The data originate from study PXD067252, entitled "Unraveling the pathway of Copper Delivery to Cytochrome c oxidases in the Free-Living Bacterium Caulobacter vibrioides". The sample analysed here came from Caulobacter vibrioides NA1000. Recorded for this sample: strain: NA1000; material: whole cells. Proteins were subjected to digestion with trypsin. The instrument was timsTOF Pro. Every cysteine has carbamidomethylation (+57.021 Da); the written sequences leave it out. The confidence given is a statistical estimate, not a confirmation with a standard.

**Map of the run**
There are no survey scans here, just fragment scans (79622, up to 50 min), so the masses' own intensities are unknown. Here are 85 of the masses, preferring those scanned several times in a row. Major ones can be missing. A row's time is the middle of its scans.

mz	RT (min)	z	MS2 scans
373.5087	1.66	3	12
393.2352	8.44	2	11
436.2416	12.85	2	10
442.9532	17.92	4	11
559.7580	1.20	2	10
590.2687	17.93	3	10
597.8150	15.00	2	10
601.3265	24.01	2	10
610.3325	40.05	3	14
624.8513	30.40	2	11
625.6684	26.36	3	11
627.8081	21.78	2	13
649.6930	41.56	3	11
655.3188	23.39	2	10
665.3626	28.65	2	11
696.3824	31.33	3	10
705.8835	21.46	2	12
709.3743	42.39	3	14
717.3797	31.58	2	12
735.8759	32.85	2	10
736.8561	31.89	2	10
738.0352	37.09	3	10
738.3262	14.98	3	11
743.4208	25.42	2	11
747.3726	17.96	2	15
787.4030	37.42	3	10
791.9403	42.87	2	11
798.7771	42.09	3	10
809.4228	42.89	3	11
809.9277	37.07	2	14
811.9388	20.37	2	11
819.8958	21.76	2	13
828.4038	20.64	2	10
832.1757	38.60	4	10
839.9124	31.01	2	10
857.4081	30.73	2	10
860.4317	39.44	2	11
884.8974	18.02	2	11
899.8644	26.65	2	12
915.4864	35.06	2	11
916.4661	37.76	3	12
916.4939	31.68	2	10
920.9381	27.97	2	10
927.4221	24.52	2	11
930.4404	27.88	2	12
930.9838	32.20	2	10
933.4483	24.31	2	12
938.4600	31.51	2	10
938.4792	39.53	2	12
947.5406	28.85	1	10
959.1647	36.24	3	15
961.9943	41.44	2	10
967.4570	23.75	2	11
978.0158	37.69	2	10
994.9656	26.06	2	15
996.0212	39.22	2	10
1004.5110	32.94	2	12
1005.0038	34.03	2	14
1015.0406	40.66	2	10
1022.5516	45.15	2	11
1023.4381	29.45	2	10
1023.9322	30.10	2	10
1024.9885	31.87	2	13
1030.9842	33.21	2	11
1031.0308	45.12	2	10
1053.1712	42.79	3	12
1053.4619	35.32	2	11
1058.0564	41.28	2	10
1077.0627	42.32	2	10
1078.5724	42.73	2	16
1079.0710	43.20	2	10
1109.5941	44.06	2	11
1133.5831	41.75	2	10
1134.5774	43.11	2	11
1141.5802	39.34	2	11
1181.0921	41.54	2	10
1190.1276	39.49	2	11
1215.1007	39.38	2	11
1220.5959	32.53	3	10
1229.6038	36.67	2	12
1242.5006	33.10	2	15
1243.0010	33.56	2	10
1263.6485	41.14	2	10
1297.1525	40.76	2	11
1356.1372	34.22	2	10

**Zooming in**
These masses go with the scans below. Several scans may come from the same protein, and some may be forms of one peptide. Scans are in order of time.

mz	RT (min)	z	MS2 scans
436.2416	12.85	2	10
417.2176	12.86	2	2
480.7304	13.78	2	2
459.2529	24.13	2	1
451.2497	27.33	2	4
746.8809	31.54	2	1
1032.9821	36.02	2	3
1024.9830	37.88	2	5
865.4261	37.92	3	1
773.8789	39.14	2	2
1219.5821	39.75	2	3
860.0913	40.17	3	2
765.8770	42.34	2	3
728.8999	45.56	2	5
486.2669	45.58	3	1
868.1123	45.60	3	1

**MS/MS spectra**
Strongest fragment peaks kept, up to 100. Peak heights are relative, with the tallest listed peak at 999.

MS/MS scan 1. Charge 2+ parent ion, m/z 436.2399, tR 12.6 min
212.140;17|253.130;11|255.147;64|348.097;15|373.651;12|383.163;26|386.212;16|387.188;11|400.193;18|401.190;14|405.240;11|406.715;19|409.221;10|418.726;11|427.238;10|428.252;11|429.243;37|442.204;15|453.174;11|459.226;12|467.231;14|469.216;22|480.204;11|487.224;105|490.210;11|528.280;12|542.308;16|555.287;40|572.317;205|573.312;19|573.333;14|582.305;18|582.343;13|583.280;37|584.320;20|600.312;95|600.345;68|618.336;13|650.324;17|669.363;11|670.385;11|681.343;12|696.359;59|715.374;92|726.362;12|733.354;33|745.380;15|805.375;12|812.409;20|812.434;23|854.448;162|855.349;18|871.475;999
First choice: RDQSIPR [probable]
Explained peaks: 871.475 = precursor, 572.317 = a5, 487.224 = b4, 600.312 = b5, 715.374 = y6, 600.345 = y5, 255.147 = y2-NH3, 583.280 = b5-NH3, 383.163 = b3-NH3, 469.216 = b4-H2O, 582.305 = b5-H2O, 400.193 = b3, 582.343 = y5-H2O, 459.226 = a4, 427.238 = precursor-H2O²⁺

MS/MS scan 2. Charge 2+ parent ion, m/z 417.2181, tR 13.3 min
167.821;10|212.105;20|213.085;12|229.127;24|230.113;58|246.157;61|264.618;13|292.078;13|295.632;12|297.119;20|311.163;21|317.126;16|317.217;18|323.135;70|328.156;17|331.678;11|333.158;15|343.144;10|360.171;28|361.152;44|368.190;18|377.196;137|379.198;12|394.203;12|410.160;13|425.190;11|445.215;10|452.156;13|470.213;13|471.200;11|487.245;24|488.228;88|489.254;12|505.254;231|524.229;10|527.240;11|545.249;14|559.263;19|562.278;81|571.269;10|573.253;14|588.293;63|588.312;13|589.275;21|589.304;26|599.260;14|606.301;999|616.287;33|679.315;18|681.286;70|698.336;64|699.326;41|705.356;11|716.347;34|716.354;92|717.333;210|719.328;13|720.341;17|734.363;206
First choice: VQTQMAR [secure]
Explained peaks: 606.301 = y5, 505.254 = y4, 717.333 = y6-NH3, 734.363 = y6, 377.196 = y3, 716.354 = y6-H2O, 488.228 = y4-NH3, 246.157 = y2, 230.113 = int(QT), 361.152 = int(TQM), 360.171 = y3-NH3, 229.127 = y2-NH3, 487.245 = y4-H2O, 589.275 = y5-NH3, 212.105 = int(QT-H2O), 343.144 = int(TQM-H2O)

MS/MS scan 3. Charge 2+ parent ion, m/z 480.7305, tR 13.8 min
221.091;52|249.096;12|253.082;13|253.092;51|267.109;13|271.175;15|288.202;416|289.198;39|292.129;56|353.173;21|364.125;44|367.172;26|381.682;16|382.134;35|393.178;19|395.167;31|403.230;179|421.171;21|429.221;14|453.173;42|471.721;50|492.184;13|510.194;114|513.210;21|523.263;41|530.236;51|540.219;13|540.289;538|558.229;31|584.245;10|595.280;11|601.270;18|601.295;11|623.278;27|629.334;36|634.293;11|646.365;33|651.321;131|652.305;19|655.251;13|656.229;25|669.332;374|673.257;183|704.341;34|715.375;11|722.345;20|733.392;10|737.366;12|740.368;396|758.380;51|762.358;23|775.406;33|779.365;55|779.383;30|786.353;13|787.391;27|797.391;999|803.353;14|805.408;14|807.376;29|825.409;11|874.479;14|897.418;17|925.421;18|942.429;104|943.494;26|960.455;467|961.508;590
First choice: YGAEHDIR [secure]
Explained peaks: 797.391 = y7, 540.289 = y4, 960.455 = precursor, 288.202 = y2, 740.368 = y6, 669.332 = y5, 673.257 = b6, 403.230 = y3, 651.321 = y5-H2O, 292.129 = b3, 221.091 = b2, 530.236 = a5, 253.092 = int(HD), 471.721 = precursor-H2O²⁺, 364.125 = int(EHD-H2O), 453.173 = int(AEHD), 523.263 = y4-NH3, 382.134 = int(EHD), 558.229 = b5, 395.167 = int(GAEH), 779.383 = y7-H2O, 421.171 = b4, 393.178 = a4, 652.305 = y5-NH3, 271.175 = y2-NH3, 267.109 = int(EH), 540.219 = b5-H2O, 655.251 = b6-H2O, 249.096 = int(EH-H2O)
Looks chimeric with: SVESIRDR/2 at m/z 481.26, with 646.365 = y5, 775.406 = y6, 787.391 = b7, 874.479 = y7

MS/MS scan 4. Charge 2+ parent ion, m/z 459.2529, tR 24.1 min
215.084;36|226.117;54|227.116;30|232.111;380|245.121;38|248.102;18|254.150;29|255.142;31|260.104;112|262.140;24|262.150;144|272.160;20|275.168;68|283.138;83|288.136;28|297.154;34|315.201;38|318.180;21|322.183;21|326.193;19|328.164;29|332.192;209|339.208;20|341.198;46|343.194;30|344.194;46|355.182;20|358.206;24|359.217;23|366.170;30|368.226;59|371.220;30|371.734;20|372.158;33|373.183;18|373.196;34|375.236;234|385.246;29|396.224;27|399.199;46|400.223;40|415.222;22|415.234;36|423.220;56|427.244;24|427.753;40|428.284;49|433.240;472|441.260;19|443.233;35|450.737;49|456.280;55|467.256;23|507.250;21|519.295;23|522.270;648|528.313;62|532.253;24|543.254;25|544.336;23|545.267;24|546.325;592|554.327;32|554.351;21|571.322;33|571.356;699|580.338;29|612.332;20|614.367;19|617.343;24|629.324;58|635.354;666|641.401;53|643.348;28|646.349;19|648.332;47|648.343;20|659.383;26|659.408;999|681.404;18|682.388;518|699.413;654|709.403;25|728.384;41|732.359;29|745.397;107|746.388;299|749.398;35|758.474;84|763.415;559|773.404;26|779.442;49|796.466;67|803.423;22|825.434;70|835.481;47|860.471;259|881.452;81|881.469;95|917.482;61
First choice: GPQIM[Oxidation]LSR [probable]
Explained peaks: 571.356 = y5-CH4SO, 635.354 = y5, 699.413 = y6-CH4SO, 522.270 = y4, 763.415 = y6, 746.388 = y6-NH3, 860.471 = y7, 375.236 = y3, 262.150 = y2, 745.397 = y6-H2O, 283.138 = b3, 796.466 = y7-CH4SO, 917.482 = precursor, 368.226 = a4, 450.737 = precursor-NH3²⁺, 245.121 = y2-NH3, 255.142 = a3, 396.224 = b4, 543.254 = b5, 427.244 = precursor-CH4SO²⁺, 617.343 = y5-H2O, 358.206 = y3-NH3, 318.180 = y5²⁺
Looks chimeric with: CVILTGAGK/2 at m/z 459.76, with 260.104 = b2, 332.192 = y4, 433.240 = y5, 546.325 = y6, 659.408 = y7, 758.474 = y8

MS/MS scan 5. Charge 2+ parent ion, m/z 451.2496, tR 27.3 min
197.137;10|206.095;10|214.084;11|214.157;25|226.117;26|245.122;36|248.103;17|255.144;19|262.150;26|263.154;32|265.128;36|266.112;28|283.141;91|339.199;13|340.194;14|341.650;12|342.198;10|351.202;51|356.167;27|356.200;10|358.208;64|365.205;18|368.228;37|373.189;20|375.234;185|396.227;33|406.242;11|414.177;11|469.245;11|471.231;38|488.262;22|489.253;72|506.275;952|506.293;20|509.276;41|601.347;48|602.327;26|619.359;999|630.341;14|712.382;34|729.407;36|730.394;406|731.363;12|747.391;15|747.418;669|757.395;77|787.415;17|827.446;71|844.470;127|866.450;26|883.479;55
Relative to scan 4, the neutral mass is about 16.01 Da lighter. Recurring here: scan 4's b3, b4, y2 and y3. Moved by the same mass: that scan's y4 to 506.275, y5 to 619.359, y6 to 747.418, y7 to 844.470.
First choice: GPQIMLSR [secure]
Explained peaks: 619.359 = y5, 506.275 = y4, 747.418 = y6, 730.394 = y6-NH3, 375.234 = y3, 844.470 = y7, 283.141 = b3, 489.253 = y4-NH3, 827.446 = y7-NH3, 358.208 = y3-NH3, 601.347 = y5-H2O, 368.228 = a4, 729.407 = y6-H2O, 245.122 = y2-NH3, 265.128 = b3-H2O, 396.227 = b4, 266.112 = b3-NH3, 226.117 = int(PQ), 262.150 = y2, 602.327 = y5-NH3, 488.262 = y4-H2O, 373.189 = int(QIM), 255.144 = a3, 365.205 = y6-H2O²⁺

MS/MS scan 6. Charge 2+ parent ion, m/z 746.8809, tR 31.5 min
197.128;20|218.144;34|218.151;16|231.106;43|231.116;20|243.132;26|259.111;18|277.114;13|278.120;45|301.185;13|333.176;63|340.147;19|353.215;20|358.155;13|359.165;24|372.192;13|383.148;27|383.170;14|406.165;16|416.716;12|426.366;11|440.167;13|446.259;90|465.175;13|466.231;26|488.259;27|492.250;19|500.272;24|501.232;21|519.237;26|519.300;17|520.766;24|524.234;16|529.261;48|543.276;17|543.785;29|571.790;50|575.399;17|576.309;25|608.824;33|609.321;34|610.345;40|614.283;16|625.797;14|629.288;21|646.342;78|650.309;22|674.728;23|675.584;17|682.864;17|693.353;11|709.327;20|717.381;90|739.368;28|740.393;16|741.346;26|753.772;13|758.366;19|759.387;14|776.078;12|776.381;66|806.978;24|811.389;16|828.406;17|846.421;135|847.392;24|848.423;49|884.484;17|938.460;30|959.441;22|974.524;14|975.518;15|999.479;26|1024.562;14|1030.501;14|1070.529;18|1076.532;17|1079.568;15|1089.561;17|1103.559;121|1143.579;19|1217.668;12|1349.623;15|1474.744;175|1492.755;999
First choice: EFLEKEAAELDAK [secure]
Explained peaks: 1492.755 = precursor, 846.421 = y8, 1103.559 = y10, 446.259 = y4, 717.381 = y7, 646.342 = y6, 776.381 = b6, 333.176 = y3, 571.790 = b10-H2O²⁺, 609.321 = y11²⁺ 13C, 608.824 = y11²⁺, 519.237 = b4, 500.272 = int(LEKE), 501.232 = b4-H2O, 758.366 = b6-H2O, 1143.579 = b10-NH3, 259.111 = b2-H2O, 543.276 = y10-H2O²⁺, 828.406 = y8-H2O, 218.151 = y2, 974.524 = y9, 372.192 = b3-H2O, 277.114 = b2

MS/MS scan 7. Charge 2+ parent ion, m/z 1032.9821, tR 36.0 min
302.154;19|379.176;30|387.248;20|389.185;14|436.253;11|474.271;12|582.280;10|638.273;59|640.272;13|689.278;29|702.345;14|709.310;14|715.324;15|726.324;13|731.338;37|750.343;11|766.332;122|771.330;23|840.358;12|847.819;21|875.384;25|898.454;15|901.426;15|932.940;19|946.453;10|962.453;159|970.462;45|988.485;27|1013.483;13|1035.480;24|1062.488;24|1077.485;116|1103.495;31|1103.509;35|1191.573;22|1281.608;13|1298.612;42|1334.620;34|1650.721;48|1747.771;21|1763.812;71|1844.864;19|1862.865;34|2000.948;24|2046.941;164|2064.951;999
First choice: MAVISNDGSIDPVGACVGM[Oxidation]R [secure]
Explained peaks: 2064.951 = precursor, 962.453 = y9, 766.332 = y7, 1077.485 = y10, 1763.812 = y17, 638.273 = y5, 1650.721 = y16, 970.462 = b10-H2O, 731.338 = b7, 1103.509 = b11, 1862.865 = y18, 1334.620 = y13, 379.176 = y3, 988.485 = b10, 875.384 = b9, 771.330 = b8-NH3, 302.154 = b3, 1844.864 = y18-H2O, 898.454 = y9-CH4SO, 709.310 = y6, 1013.483 = y10-CH4SO, 1281.608 = b13-H2O

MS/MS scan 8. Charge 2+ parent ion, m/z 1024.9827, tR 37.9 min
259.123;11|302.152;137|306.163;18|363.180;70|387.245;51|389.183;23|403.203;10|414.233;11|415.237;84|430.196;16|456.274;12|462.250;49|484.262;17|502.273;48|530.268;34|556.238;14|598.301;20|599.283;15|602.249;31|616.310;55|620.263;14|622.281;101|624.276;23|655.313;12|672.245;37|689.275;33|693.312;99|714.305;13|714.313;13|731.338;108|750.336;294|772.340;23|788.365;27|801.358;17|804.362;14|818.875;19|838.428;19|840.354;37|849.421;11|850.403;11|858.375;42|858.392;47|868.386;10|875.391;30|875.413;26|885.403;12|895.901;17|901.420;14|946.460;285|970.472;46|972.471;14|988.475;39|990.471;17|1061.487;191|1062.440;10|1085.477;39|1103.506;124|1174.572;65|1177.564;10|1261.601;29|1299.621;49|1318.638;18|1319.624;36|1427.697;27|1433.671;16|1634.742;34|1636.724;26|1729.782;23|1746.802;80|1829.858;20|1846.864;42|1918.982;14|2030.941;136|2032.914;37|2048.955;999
Against scan 7, this peptide measures about 16.00 Da lighter. Shared peaks include that scan's b3, b7, b9, b10 and b11. Moved by the same mass: scan 7's y3 to 363.180, y5 to 622.281, y6 to 693.312, y7 to 750.336, y9 to 946.460.
First choice: MAVISNDGSIDPVGACVGMR [secure]
Explained peaks: 2048.955 = precursor, 750.336 = y7, 946.460 = y9, 1061.487 = y10, 302.152 = b3, 1103.506 = b11, 731.338 = b7, 622.281 = y5, 693.312 = y6, 415.237 = b4, 363.180 = y3, 1174.572 = y11, 616.310 = b6, 387.245 = a4, 462.250 = y4, 1299.621 = b13, 502.273 = b5, 970.472 = b10-H2O, 858.375 = b9-NH3, 1846.864 = y18, 988.475 = b10, 1085.477 = b11-H2O, 1634.742 = y16, 875.391 = b9, 1261.601 = y12, 788.365 = b8, 1427.697 = b15, 1729.782 = y17-H2O, 1829.858 = y18-NH3, 598.301 = b6-H2O, 1318.638 = y13, 306.163 = y2, 484.262 = b5-H2O, 430.196 = int(ISND), 1433.671 = y14, 599.283 = b6-NH3, 714.313 = b7-NH3, 414.233 = int(VISN), 849.421 = y8

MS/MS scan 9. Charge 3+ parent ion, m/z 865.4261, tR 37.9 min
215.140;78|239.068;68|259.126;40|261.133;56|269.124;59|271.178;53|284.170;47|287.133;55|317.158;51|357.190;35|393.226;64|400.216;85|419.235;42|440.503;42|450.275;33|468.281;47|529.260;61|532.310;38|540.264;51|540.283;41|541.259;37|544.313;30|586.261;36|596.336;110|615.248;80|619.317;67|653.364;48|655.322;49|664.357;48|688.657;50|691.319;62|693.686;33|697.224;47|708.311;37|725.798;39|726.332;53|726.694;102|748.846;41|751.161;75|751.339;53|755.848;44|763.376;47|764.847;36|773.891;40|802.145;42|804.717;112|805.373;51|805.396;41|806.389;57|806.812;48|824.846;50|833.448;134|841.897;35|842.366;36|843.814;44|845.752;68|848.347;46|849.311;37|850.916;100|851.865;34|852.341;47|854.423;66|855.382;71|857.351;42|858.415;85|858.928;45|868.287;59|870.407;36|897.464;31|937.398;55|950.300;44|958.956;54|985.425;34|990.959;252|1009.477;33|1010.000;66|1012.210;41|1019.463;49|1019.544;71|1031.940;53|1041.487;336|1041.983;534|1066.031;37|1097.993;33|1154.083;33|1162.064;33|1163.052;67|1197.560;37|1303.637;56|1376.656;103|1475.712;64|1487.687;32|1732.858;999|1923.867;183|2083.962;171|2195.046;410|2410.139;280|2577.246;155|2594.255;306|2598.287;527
First choice: LASQLTGWQIDIM[Oxidation]TESQESERR [probable]
Explained peaks: 1041.983 = y17²⁺ 13C, 2195.046 = y18, 1041.487 = y17²⁺, 2594.255 = precursor, 2410.139 = y20, 990.959 = y16²⁺, 1923.867 = y15, 596.336 = b6-H2O, 400.216 = b4, 691.319 = y11²⁺, 269.124 = int(ASQ-H2O), 287.133 = int(ASQ), 958.956 = y16-CH4SO²⁺, 805.373 = y13²⁺, 653.364 = b7-H2O, 748.846 = y12²⁺, 1162.064 = y19²⁺

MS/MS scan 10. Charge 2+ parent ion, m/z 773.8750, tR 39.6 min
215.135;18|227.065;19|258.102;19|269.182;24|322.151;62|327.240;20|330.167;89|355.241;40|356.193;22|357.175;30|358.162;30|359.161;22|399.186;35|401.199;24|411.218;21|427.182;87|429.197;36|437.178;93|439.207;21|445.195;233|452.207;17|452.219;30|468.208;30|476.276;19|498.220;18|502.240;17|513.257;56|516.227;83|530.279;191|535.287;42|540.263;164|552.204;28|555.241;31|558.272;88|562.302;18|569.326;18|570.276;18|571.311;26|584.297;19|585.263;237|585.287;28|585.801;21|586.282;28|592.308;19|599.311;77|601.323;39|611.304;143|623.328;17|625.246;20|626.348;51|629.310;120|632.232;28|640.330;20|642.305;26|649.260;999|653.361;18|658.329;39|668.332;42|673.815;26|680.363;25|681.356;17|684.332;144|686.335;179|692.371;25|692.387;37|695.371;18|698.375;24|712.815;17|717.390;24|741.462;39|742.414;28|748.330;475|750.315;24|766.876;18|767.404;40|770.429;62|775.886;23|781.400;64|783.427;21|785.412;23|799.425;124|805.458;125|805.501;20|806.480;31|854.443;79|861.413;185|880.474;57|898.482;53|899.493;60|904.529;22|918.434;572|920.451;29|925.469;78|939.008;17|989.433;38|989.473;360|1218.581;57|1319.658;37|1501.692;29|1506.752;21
First choice: SIEDLAGLVPDDM[Oxidation]R [secure]
Explained peaks: 649.260 = y5, 918.434 = y8, 748.330 = y6, 989.473 = y9, 585.263 = y5-CH4SO, 445.195 = b4, 530.279 = a5, 861.413 = y7, 686.335 = b7, 540.263 = b5-H2O, 684.332 = y6-CH4SO, 611.304 = b6-H2O, 799.425 = b8, 629.310 = b6, 437.178 = y3, 330.167 = b3, 558.272 = b5, 427.182 = b4-H2O, 925.469 = y9-CH4SO, 781.400 = b8-H2O, 322.151 = y2, 899.493 = b9 13C, 880.474 = b9-H2O, 898.482 = b9, 668.332 = b7-H2O, 429.197 = int(EDLA), 358.162 = int(IED), 357.175 = int(DLAG), 632.232 = y5-NH3, 552.204 = y4, 673.815 = y12²⁺
Looks chimeric with: LLDGDQVISM[Oxidation]AVLR/2 at m/z 773.42, with 642.305 = b6, 692.371 = y6, 805.458 = y7, 904.529 = y8, 1319.658 = y12

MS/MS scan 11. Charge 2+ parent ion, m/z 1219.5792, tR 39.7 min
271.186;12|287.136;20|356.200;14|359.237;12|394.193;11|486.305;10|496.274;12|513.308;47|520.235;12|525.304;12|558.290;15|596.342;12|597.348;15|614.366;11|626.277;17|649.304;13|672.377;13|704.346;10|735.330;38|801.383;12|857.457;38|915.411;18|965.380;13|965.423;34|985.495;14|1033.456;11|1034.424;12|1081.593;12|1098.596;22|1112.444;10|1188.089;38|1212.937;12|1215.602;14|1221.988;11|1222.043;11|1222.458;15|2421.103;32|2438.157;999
First choice: LASQLTGWQIDIM[Oxidation]TESQESER [probable]
Explained peaks: 2438.157 = precursor, 513.308 = b5, 735.330 = y6, 857.457 = b8, 965.423 = y8, 1098.596 = b10, 287.136 = y2-NH3, 985.495 = b9, 496.274 = b5-NH3, 520.235 = y4, 596.342 = b6-H2O, 1112.444 = y9

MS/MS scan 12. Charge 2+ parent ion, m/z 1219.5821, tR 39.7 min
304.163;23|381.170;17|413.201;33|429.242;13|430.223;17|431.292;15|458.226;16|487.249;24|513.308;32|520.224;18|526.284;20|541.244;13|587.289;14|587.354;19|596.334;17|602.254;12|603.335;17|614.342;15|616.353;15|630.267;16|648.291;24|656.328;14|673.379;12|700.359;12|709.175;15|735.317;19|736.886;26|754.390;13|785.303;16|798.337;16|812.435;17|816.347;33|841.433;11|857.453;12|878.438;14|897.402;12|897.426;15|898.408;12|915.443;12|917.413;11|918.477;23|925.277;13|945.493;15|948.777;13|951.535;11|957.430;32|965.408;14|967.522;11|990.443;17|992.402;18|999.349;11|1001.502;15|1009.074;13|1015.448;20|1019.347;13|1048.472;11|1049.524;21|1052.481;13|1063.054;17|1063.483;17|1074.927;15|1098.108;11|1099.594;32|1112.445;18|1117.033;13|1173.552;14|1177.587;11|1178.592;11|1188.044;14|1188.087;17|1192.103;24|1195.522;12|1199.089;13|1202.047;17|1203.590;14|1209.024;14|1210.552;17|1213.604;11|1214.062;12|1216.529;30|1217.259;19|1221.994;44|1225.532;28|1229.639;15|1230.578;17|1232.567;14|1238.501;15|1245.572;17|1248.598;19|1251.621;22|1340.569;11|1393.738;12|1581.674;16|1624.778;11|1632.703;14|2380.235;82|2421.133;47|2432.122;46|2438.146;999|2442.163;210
Same precursor as scan 11 and at about the same time. The peaks in common include scan 11's b5, b8, y4, y6, y8 and y9.
First choice: LASQLTGWQIDIM[Oxidation]TESQESER [probable]
Explained peaks: 2438.146 = precursor, 513.308 = b5, 1225.532 = y10, 648.291 = y5, 304.163 = y2, 735.317 = y6, 520.224 = y4, 1112.445 = y9, 1210.552 = precursor-H2O²⁺, 596.334 = b6-H2O, 1581.674 = y13, 614.342 = b6, 965.408 = y8, 857.453 = b8, 1213.604 = b11, 1340.569 = y11

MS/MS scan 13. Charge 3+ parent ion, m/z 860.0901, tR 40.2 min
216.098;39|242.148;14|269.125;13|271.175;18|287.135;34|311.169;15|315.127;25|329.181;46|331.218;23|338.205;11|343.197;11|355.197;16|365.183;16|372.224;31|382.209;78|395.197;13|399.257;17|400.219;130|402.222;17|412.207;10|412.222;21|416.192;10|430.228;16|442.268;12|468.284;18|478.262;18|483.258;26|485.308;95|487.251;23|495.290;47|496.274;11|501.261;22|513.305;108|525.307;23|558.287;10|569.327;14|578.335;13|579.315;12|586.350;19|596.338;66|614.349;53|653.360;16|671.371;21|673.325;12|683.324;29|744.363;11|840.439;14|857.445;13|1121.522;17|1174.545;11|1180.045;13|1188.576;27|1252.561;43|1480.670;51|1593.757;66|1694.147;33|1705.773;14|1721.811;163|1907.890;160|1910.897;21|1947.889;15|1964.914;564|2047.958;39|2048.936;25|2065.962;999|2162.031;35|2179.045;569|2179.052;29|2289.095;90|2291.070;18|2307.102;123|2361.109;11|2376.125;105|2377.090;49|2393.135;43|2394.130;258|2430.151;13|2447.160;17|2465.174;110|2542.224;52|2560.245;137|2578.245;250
Relative to scan 9, this peptide measures about 16.01 Da lighter. Shared peaks include scan 9's b4. Shifted by that mass, divided by the ion's charge: scan 9's y11²⁺ to 683.324, y15 to 1907.890, y18 to 2179.045, y20 to 2394.130.
First choice: LASQLTGWQIDIMTESQESERR [secure]
Explained peaks: 2065.962 = y17, 2179.045 = y18, 1964.914 = y16, 2394.130 = y20, 2578.245 = precursor, 1721.811 = y14, 1907.890 = y15, 400.219 = b4, 2307.102 = y19, 2465.174 = y21, 513.305 = b5, 2376.125 = y20-H2O, 485.308 = a5, 2289.095 = y19-H2O, 382.209 = b4-H2O, 596.338 = b6-H2O, 1593.757 = y13, 614.349 = b6, 1480.670 = y12, 2377.090 = y20-NH3, 495.290 = b5-H2O, 329.181 = int(SQL), 1252.561 = y10, 216.098 = int(SQ), 2047.958 = y17-H2O, 2162.031 = y18-NH3, 287.135 = int(ASQ), 372.224 = a4, 683.324 = y11²⁺, 1188.576 = y20-H2O²⁺, 2048.936 = y17-NH3, 331.218 = y2, 671.371 = b7, 2447.160 = y21-H2O, 1121.522 = y9, 653.360 = b7-H2O, 430.228 = int(SQLT), 1947.889 = y16-NH3, 311.169 = int(SQL-H2O), 242.148 = int(QL), 269.125 = int(ASQ-H2O), 857.445 = b8, 496.274 = b5-NH3, 343.197 = int(QLT)

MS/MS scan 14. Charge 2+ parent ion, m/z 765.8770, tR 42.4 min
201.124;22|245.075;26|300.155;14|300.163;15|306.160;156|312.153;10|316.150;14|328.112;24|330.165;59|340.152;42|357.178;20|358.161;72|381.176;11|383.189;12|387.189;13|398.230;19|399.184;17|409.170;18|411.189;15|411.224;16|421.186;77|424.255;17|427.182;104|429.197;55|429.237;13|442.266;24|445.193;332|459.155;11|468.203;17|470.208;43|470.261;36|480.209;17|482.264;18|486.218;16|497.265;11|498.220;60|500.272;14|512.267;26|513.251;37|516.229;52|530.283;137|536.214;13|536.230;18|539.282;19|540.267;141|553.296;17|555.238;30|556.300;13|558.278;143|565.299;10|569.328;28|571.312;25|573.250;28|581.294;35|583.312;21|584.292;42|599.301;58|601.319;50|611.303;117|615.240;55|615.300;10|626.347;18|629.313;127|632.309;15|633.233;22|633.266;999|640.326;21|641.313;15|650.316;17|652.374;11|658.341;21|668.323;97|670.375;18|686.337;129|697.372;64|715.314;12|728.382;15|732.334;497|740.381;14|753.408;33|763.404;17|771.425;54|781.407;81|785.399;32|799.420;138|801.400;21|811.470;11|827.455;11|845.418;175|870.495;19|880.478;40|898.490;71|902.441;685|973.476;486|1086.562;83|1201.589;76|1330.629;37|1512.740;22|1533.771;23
Relative to scan 10, this peptide measures about 16.00 Da lighter. The peaks in common include that scan's b3, b4, b5, b6, b7, b8 and b9. Moved by the same mass: that scan's y2 to 306.160, y3 to 421.186, y4 to 536.214, y5 to 633.266, y6 to 732.334.
First choice: SIEDLAGLVPDDMR [secure]
Explained peaks: 633.266 = y5, 902.441 = y8, 732.334 = y6, 973.476 = y9, 445.193 = b4, 845.418 = y7, 306.160 = y2, 558.278 = b5, 540.267 = b5-H2O, 799.420 = b8, 530.283 = a5, 686.337 = b7, 629.313 = b6, 611.303 = b6-H2O, 427.182 = b4-H2O, 668.323 = b7-H2O, 1086.562 = y10, 781.407 = b8-H2O, 421.186 = y3, 1201.589 = y11, 358.161 = int(IED), 898.490 = b9, 330.165 = b3, 429.197 = int(EDLA), 771.425 = a8, 601.319 = a6, 340.152 = int(IED-H2O), 880.478 = b9-H2O, 1330.629 = y12, 245.075 = int(ED), 328.112 = int(PDD), 201.124 = b2, 658.341 = a7, 357.178 = int(DLAG), 870.495 = a9, 300.155 = int(DLA), 536.214 = y4, 715.314 = y6-NH3, 459.155 = int(PDDM), 312.153 = b3-H2O

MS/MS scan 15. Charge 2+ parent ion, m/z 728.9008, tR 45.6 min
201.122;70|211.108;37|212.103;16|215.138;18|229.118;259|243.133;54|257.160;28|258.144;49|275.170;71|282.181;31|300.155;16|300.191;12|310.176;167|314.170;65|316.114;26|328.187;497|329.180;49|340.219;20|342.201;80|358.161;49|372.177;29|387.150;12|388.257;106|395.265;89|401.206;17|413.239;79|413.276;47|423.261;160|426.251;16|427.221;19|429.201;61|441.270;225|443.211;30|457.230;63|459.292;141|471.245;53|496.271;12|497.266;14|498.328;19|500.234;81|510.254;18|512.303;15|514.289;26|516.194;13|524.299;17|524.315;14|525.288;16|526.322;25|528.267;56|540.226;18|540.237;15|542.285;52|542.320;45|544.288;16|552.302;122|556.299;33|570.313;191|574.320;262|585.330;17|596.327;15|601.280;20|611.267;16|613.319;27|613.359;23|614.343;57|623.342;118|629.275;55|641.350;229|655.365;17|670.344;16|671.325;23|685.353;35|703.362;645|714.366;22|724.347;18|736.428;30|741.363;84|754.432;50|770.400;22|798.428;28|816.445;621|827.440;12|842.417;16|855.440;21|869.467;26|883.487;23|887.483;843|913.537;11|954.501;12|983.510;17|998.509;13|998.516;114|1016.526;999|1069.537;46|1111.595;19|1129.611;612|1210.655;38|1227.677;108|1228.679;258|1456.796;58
First choice: EVVIEAIEDALQK [secure]
Explained peaks: 1016.526 = y9, 887.483 = y8, 703.362 = y6, 816.445 = y7, 1129.611 = y10, 328.187 = b3, 574.320 = y5, 229.118 = b2, 1228.679 = y11, 641.350 = b6, 441.270 = b4, 570.313 = b5, 310.176 = b3-H2O, 423.261 = b4-H2O, 459.292 = y4, 552.302 = b5-H2O, 623.342 = b6-H2O, 998.516 = y9-H2O, 388.257 = y3, 342.201 = int(VIE), 413.239 = int(VIEA), 275.170 = y2, 201.122 = a2, 314.170 = int(IEA), 429.201 = int(AIED), 1456.796 = precursor, 243.133 = int(IE), 754.432 = b7, 258.144 = y2-NH3, 358.161 = int(IED), 413.276 = a4, 1069.537 = b10, 542.320 = a5, 211.108 = b2-H2O, 685.353 = y6-H2O, 736.428 = b7-H2O, 443.211 = int(EAIE), 257.160 = y2-H2O, 798.428 = y7-H2O, 869.467 = y8-H2O, 316.114 = int(EDA), 613.359 = a6, 1111.595 = y10-H2O, 215.138 = int(IE-CO), 655.365 = y12-H2O²⁺, 300.155 = int(DAL), 998.509 = b9, 300.191 = a3

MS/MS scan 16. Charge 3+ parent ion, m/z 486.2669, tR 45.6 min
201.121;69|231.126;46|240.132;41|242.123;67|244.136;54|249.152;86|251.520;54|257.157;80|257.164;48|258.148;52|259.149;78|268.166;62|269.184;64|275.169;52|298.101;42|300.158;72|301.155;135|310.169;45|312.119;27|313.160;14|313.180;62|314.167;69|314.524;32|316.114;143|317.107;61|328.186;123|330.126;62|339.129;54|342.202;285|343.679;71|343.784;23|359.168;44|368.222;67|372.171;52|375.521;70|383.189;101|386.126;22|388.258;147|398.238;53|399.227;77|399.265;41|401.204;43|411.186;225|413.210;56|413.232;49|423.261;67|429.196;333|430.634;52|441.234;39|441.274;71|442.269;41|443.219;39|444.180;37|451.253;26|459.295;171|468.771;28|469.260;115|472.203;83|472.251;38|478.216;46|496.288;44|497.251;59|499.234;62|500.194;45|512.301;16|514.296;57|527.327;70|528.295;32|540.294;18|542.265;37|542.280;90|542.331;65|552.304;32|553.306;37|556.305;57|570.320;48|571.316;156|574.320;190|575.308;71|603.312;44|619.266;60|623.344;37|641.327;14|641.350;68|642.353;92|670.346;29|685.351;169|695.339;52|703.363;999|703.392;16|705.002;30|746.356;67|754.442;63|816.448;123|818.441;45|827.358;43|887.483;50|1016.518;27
The same neutral mass as scan 15, in a different charge state and at about the same time. The peaks in common include scan 15's y2, y3, y4, y5, y6, y7, y8 and y9.
First choice: EVVIEAIEDALQK [secure]
Explained peaks: 703.363 = y6, 429.196 = int(AIED), 342.202 = int(VIE), 574.320 = y5, 459.295 = y4, 685.351 = y6-H2O, 388.258 = y3, 316.114 = int(EDA), 328.186 = b3, 816.448 = y7, 300.158 = int(DAL), 441.274 = b4, 201.121 = a2, 641.350 = b6, 423.261 = b4-H2O, 754.442 = b7, 556.305 = y5-H2O, 258.148 = y2-NH3, 275.169 = y2, 887.483 = y8, 570.320 = b5, 442.269 = y4-NH3, 623.344 = b6-H2O, 552.304 = b5-H2O, 1016.518 = y9

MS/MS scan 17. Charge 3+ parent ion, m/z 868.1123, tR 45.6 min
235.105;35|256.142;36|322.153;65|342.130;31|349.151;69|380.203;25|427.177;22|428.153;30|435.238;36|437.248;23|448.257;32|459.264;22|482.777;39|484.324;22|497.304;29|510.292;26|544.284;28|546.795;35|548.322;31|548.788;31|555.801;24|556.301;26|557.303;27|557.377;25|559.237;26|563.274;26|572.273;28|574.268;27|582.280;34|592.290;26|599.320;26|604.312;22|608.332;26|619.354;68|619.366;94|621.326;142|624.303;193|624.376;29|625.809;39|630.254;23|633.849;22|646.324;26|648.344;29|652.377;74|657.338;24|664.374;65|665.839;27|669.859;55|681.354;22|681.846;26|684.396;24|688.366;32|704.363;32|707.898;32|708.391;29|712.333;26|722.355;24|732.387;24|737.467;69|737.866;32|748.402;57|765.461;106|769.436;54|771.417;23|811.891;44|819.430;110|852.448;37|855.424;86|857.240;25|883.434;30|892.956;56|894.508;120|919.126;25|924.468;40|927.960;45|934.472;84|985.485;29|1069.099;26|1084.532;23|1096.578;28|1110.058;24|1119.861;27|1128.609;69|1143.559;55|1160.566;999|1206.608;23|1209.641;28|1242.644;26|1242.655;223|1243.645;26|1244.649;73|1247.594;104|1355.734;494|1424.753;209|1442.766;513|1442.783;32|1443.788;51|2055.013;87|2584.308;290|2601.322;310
First choice: VREPGILESFNLSPEDAEALIM[Oxidation]R [secure]
Explained peaks: 1160.566 = y10, 1442.766 = b13, 1355.734 = b12, 1424.753 = b13-H2O, 624.303 = y11²⁺, 894.508 = b8, 819.430 = y7, 765.461 = b7, 1247.594 = y11, 2055.013 = b19, 934.472 = y8, 652.377 = b6, 349.151 = int(SFN), 737.467 = a7, 1128.609 = b10, 619.354 = y5, 322.153 = y2, 748.402 = y6, 669.859 = b12-NH3²⁺, 927.960 = b17²⁺, 435.238 = y3, 235.105 = int(SF), 737.866 = y13²⁺, 342.130 = int(PED), 548.322 = y4, 883.434 = b16-H2O²⁺, 572.273 = y10-NH3²⁺, 1242.644 = b11, 1243.645 = b11 13C, 556.301 = b10-NH3²⁺, 510.292 = int(PGILE), 555.801 = b10-H2O²⁺, 1084.532 = b20²⁺, 484.324 = y4-CH4SO

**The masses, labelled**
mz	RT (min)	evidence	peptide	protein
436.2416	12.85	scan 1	RDQSIPR	nusA
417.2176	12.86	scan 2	VQTQMAR	nusA
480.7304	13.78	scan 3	YGAEHDIR	nusA
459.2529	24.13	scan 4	GPQIM[Oxidation]LSR	nusA
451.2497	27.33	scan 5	GPQIMLSR	nusA
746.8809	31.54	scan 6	EFLEKEAAELDAK	nusA
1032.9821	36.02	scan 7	MAVISNDGSIDPVGACVGM[Oxidation]R	nusA
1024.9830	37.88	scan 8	MAVISNDGSIDPVGACVGMR	nusA
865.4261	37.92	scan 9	LASQLTGWQIDIM[Oxidation]TESQESERR	nusA
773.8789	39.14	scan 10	SIEDLAGLVPDDM[Oxidation]R	nusA
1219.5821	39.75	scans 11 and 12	LASQLTGWQIDIM[Oxidation]TESQESER	nusA
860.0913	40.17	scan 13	LASQLTGWQIDIMTESQESERR	nusA
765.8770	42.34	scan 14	SIEDLAGLVPDDMR	nusA
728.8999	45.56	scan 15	EVVIEAIEDALQK	nusA
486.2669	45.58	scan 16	EVVIEAIEDALQK	nusA
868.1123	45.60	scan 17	VREPGILESFNLSPEDAEALIM[Oxidation]R	nusA

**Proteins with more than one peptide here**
- Scans 1, 2, 3, 4, 5, 6, 7, 8, 9, 10, 11, 12, 13, 14, 15, 16 and 17: 11 peptides of Transcription termination/antitermination protein NusA (nusA, A0A0H3C3M7). These scans cover residues 28-40, 46-53, 115-121, 173-179, 201-208, 245-264, 336-357, 421-433, 464-477 and 488-510 of its 548 residues.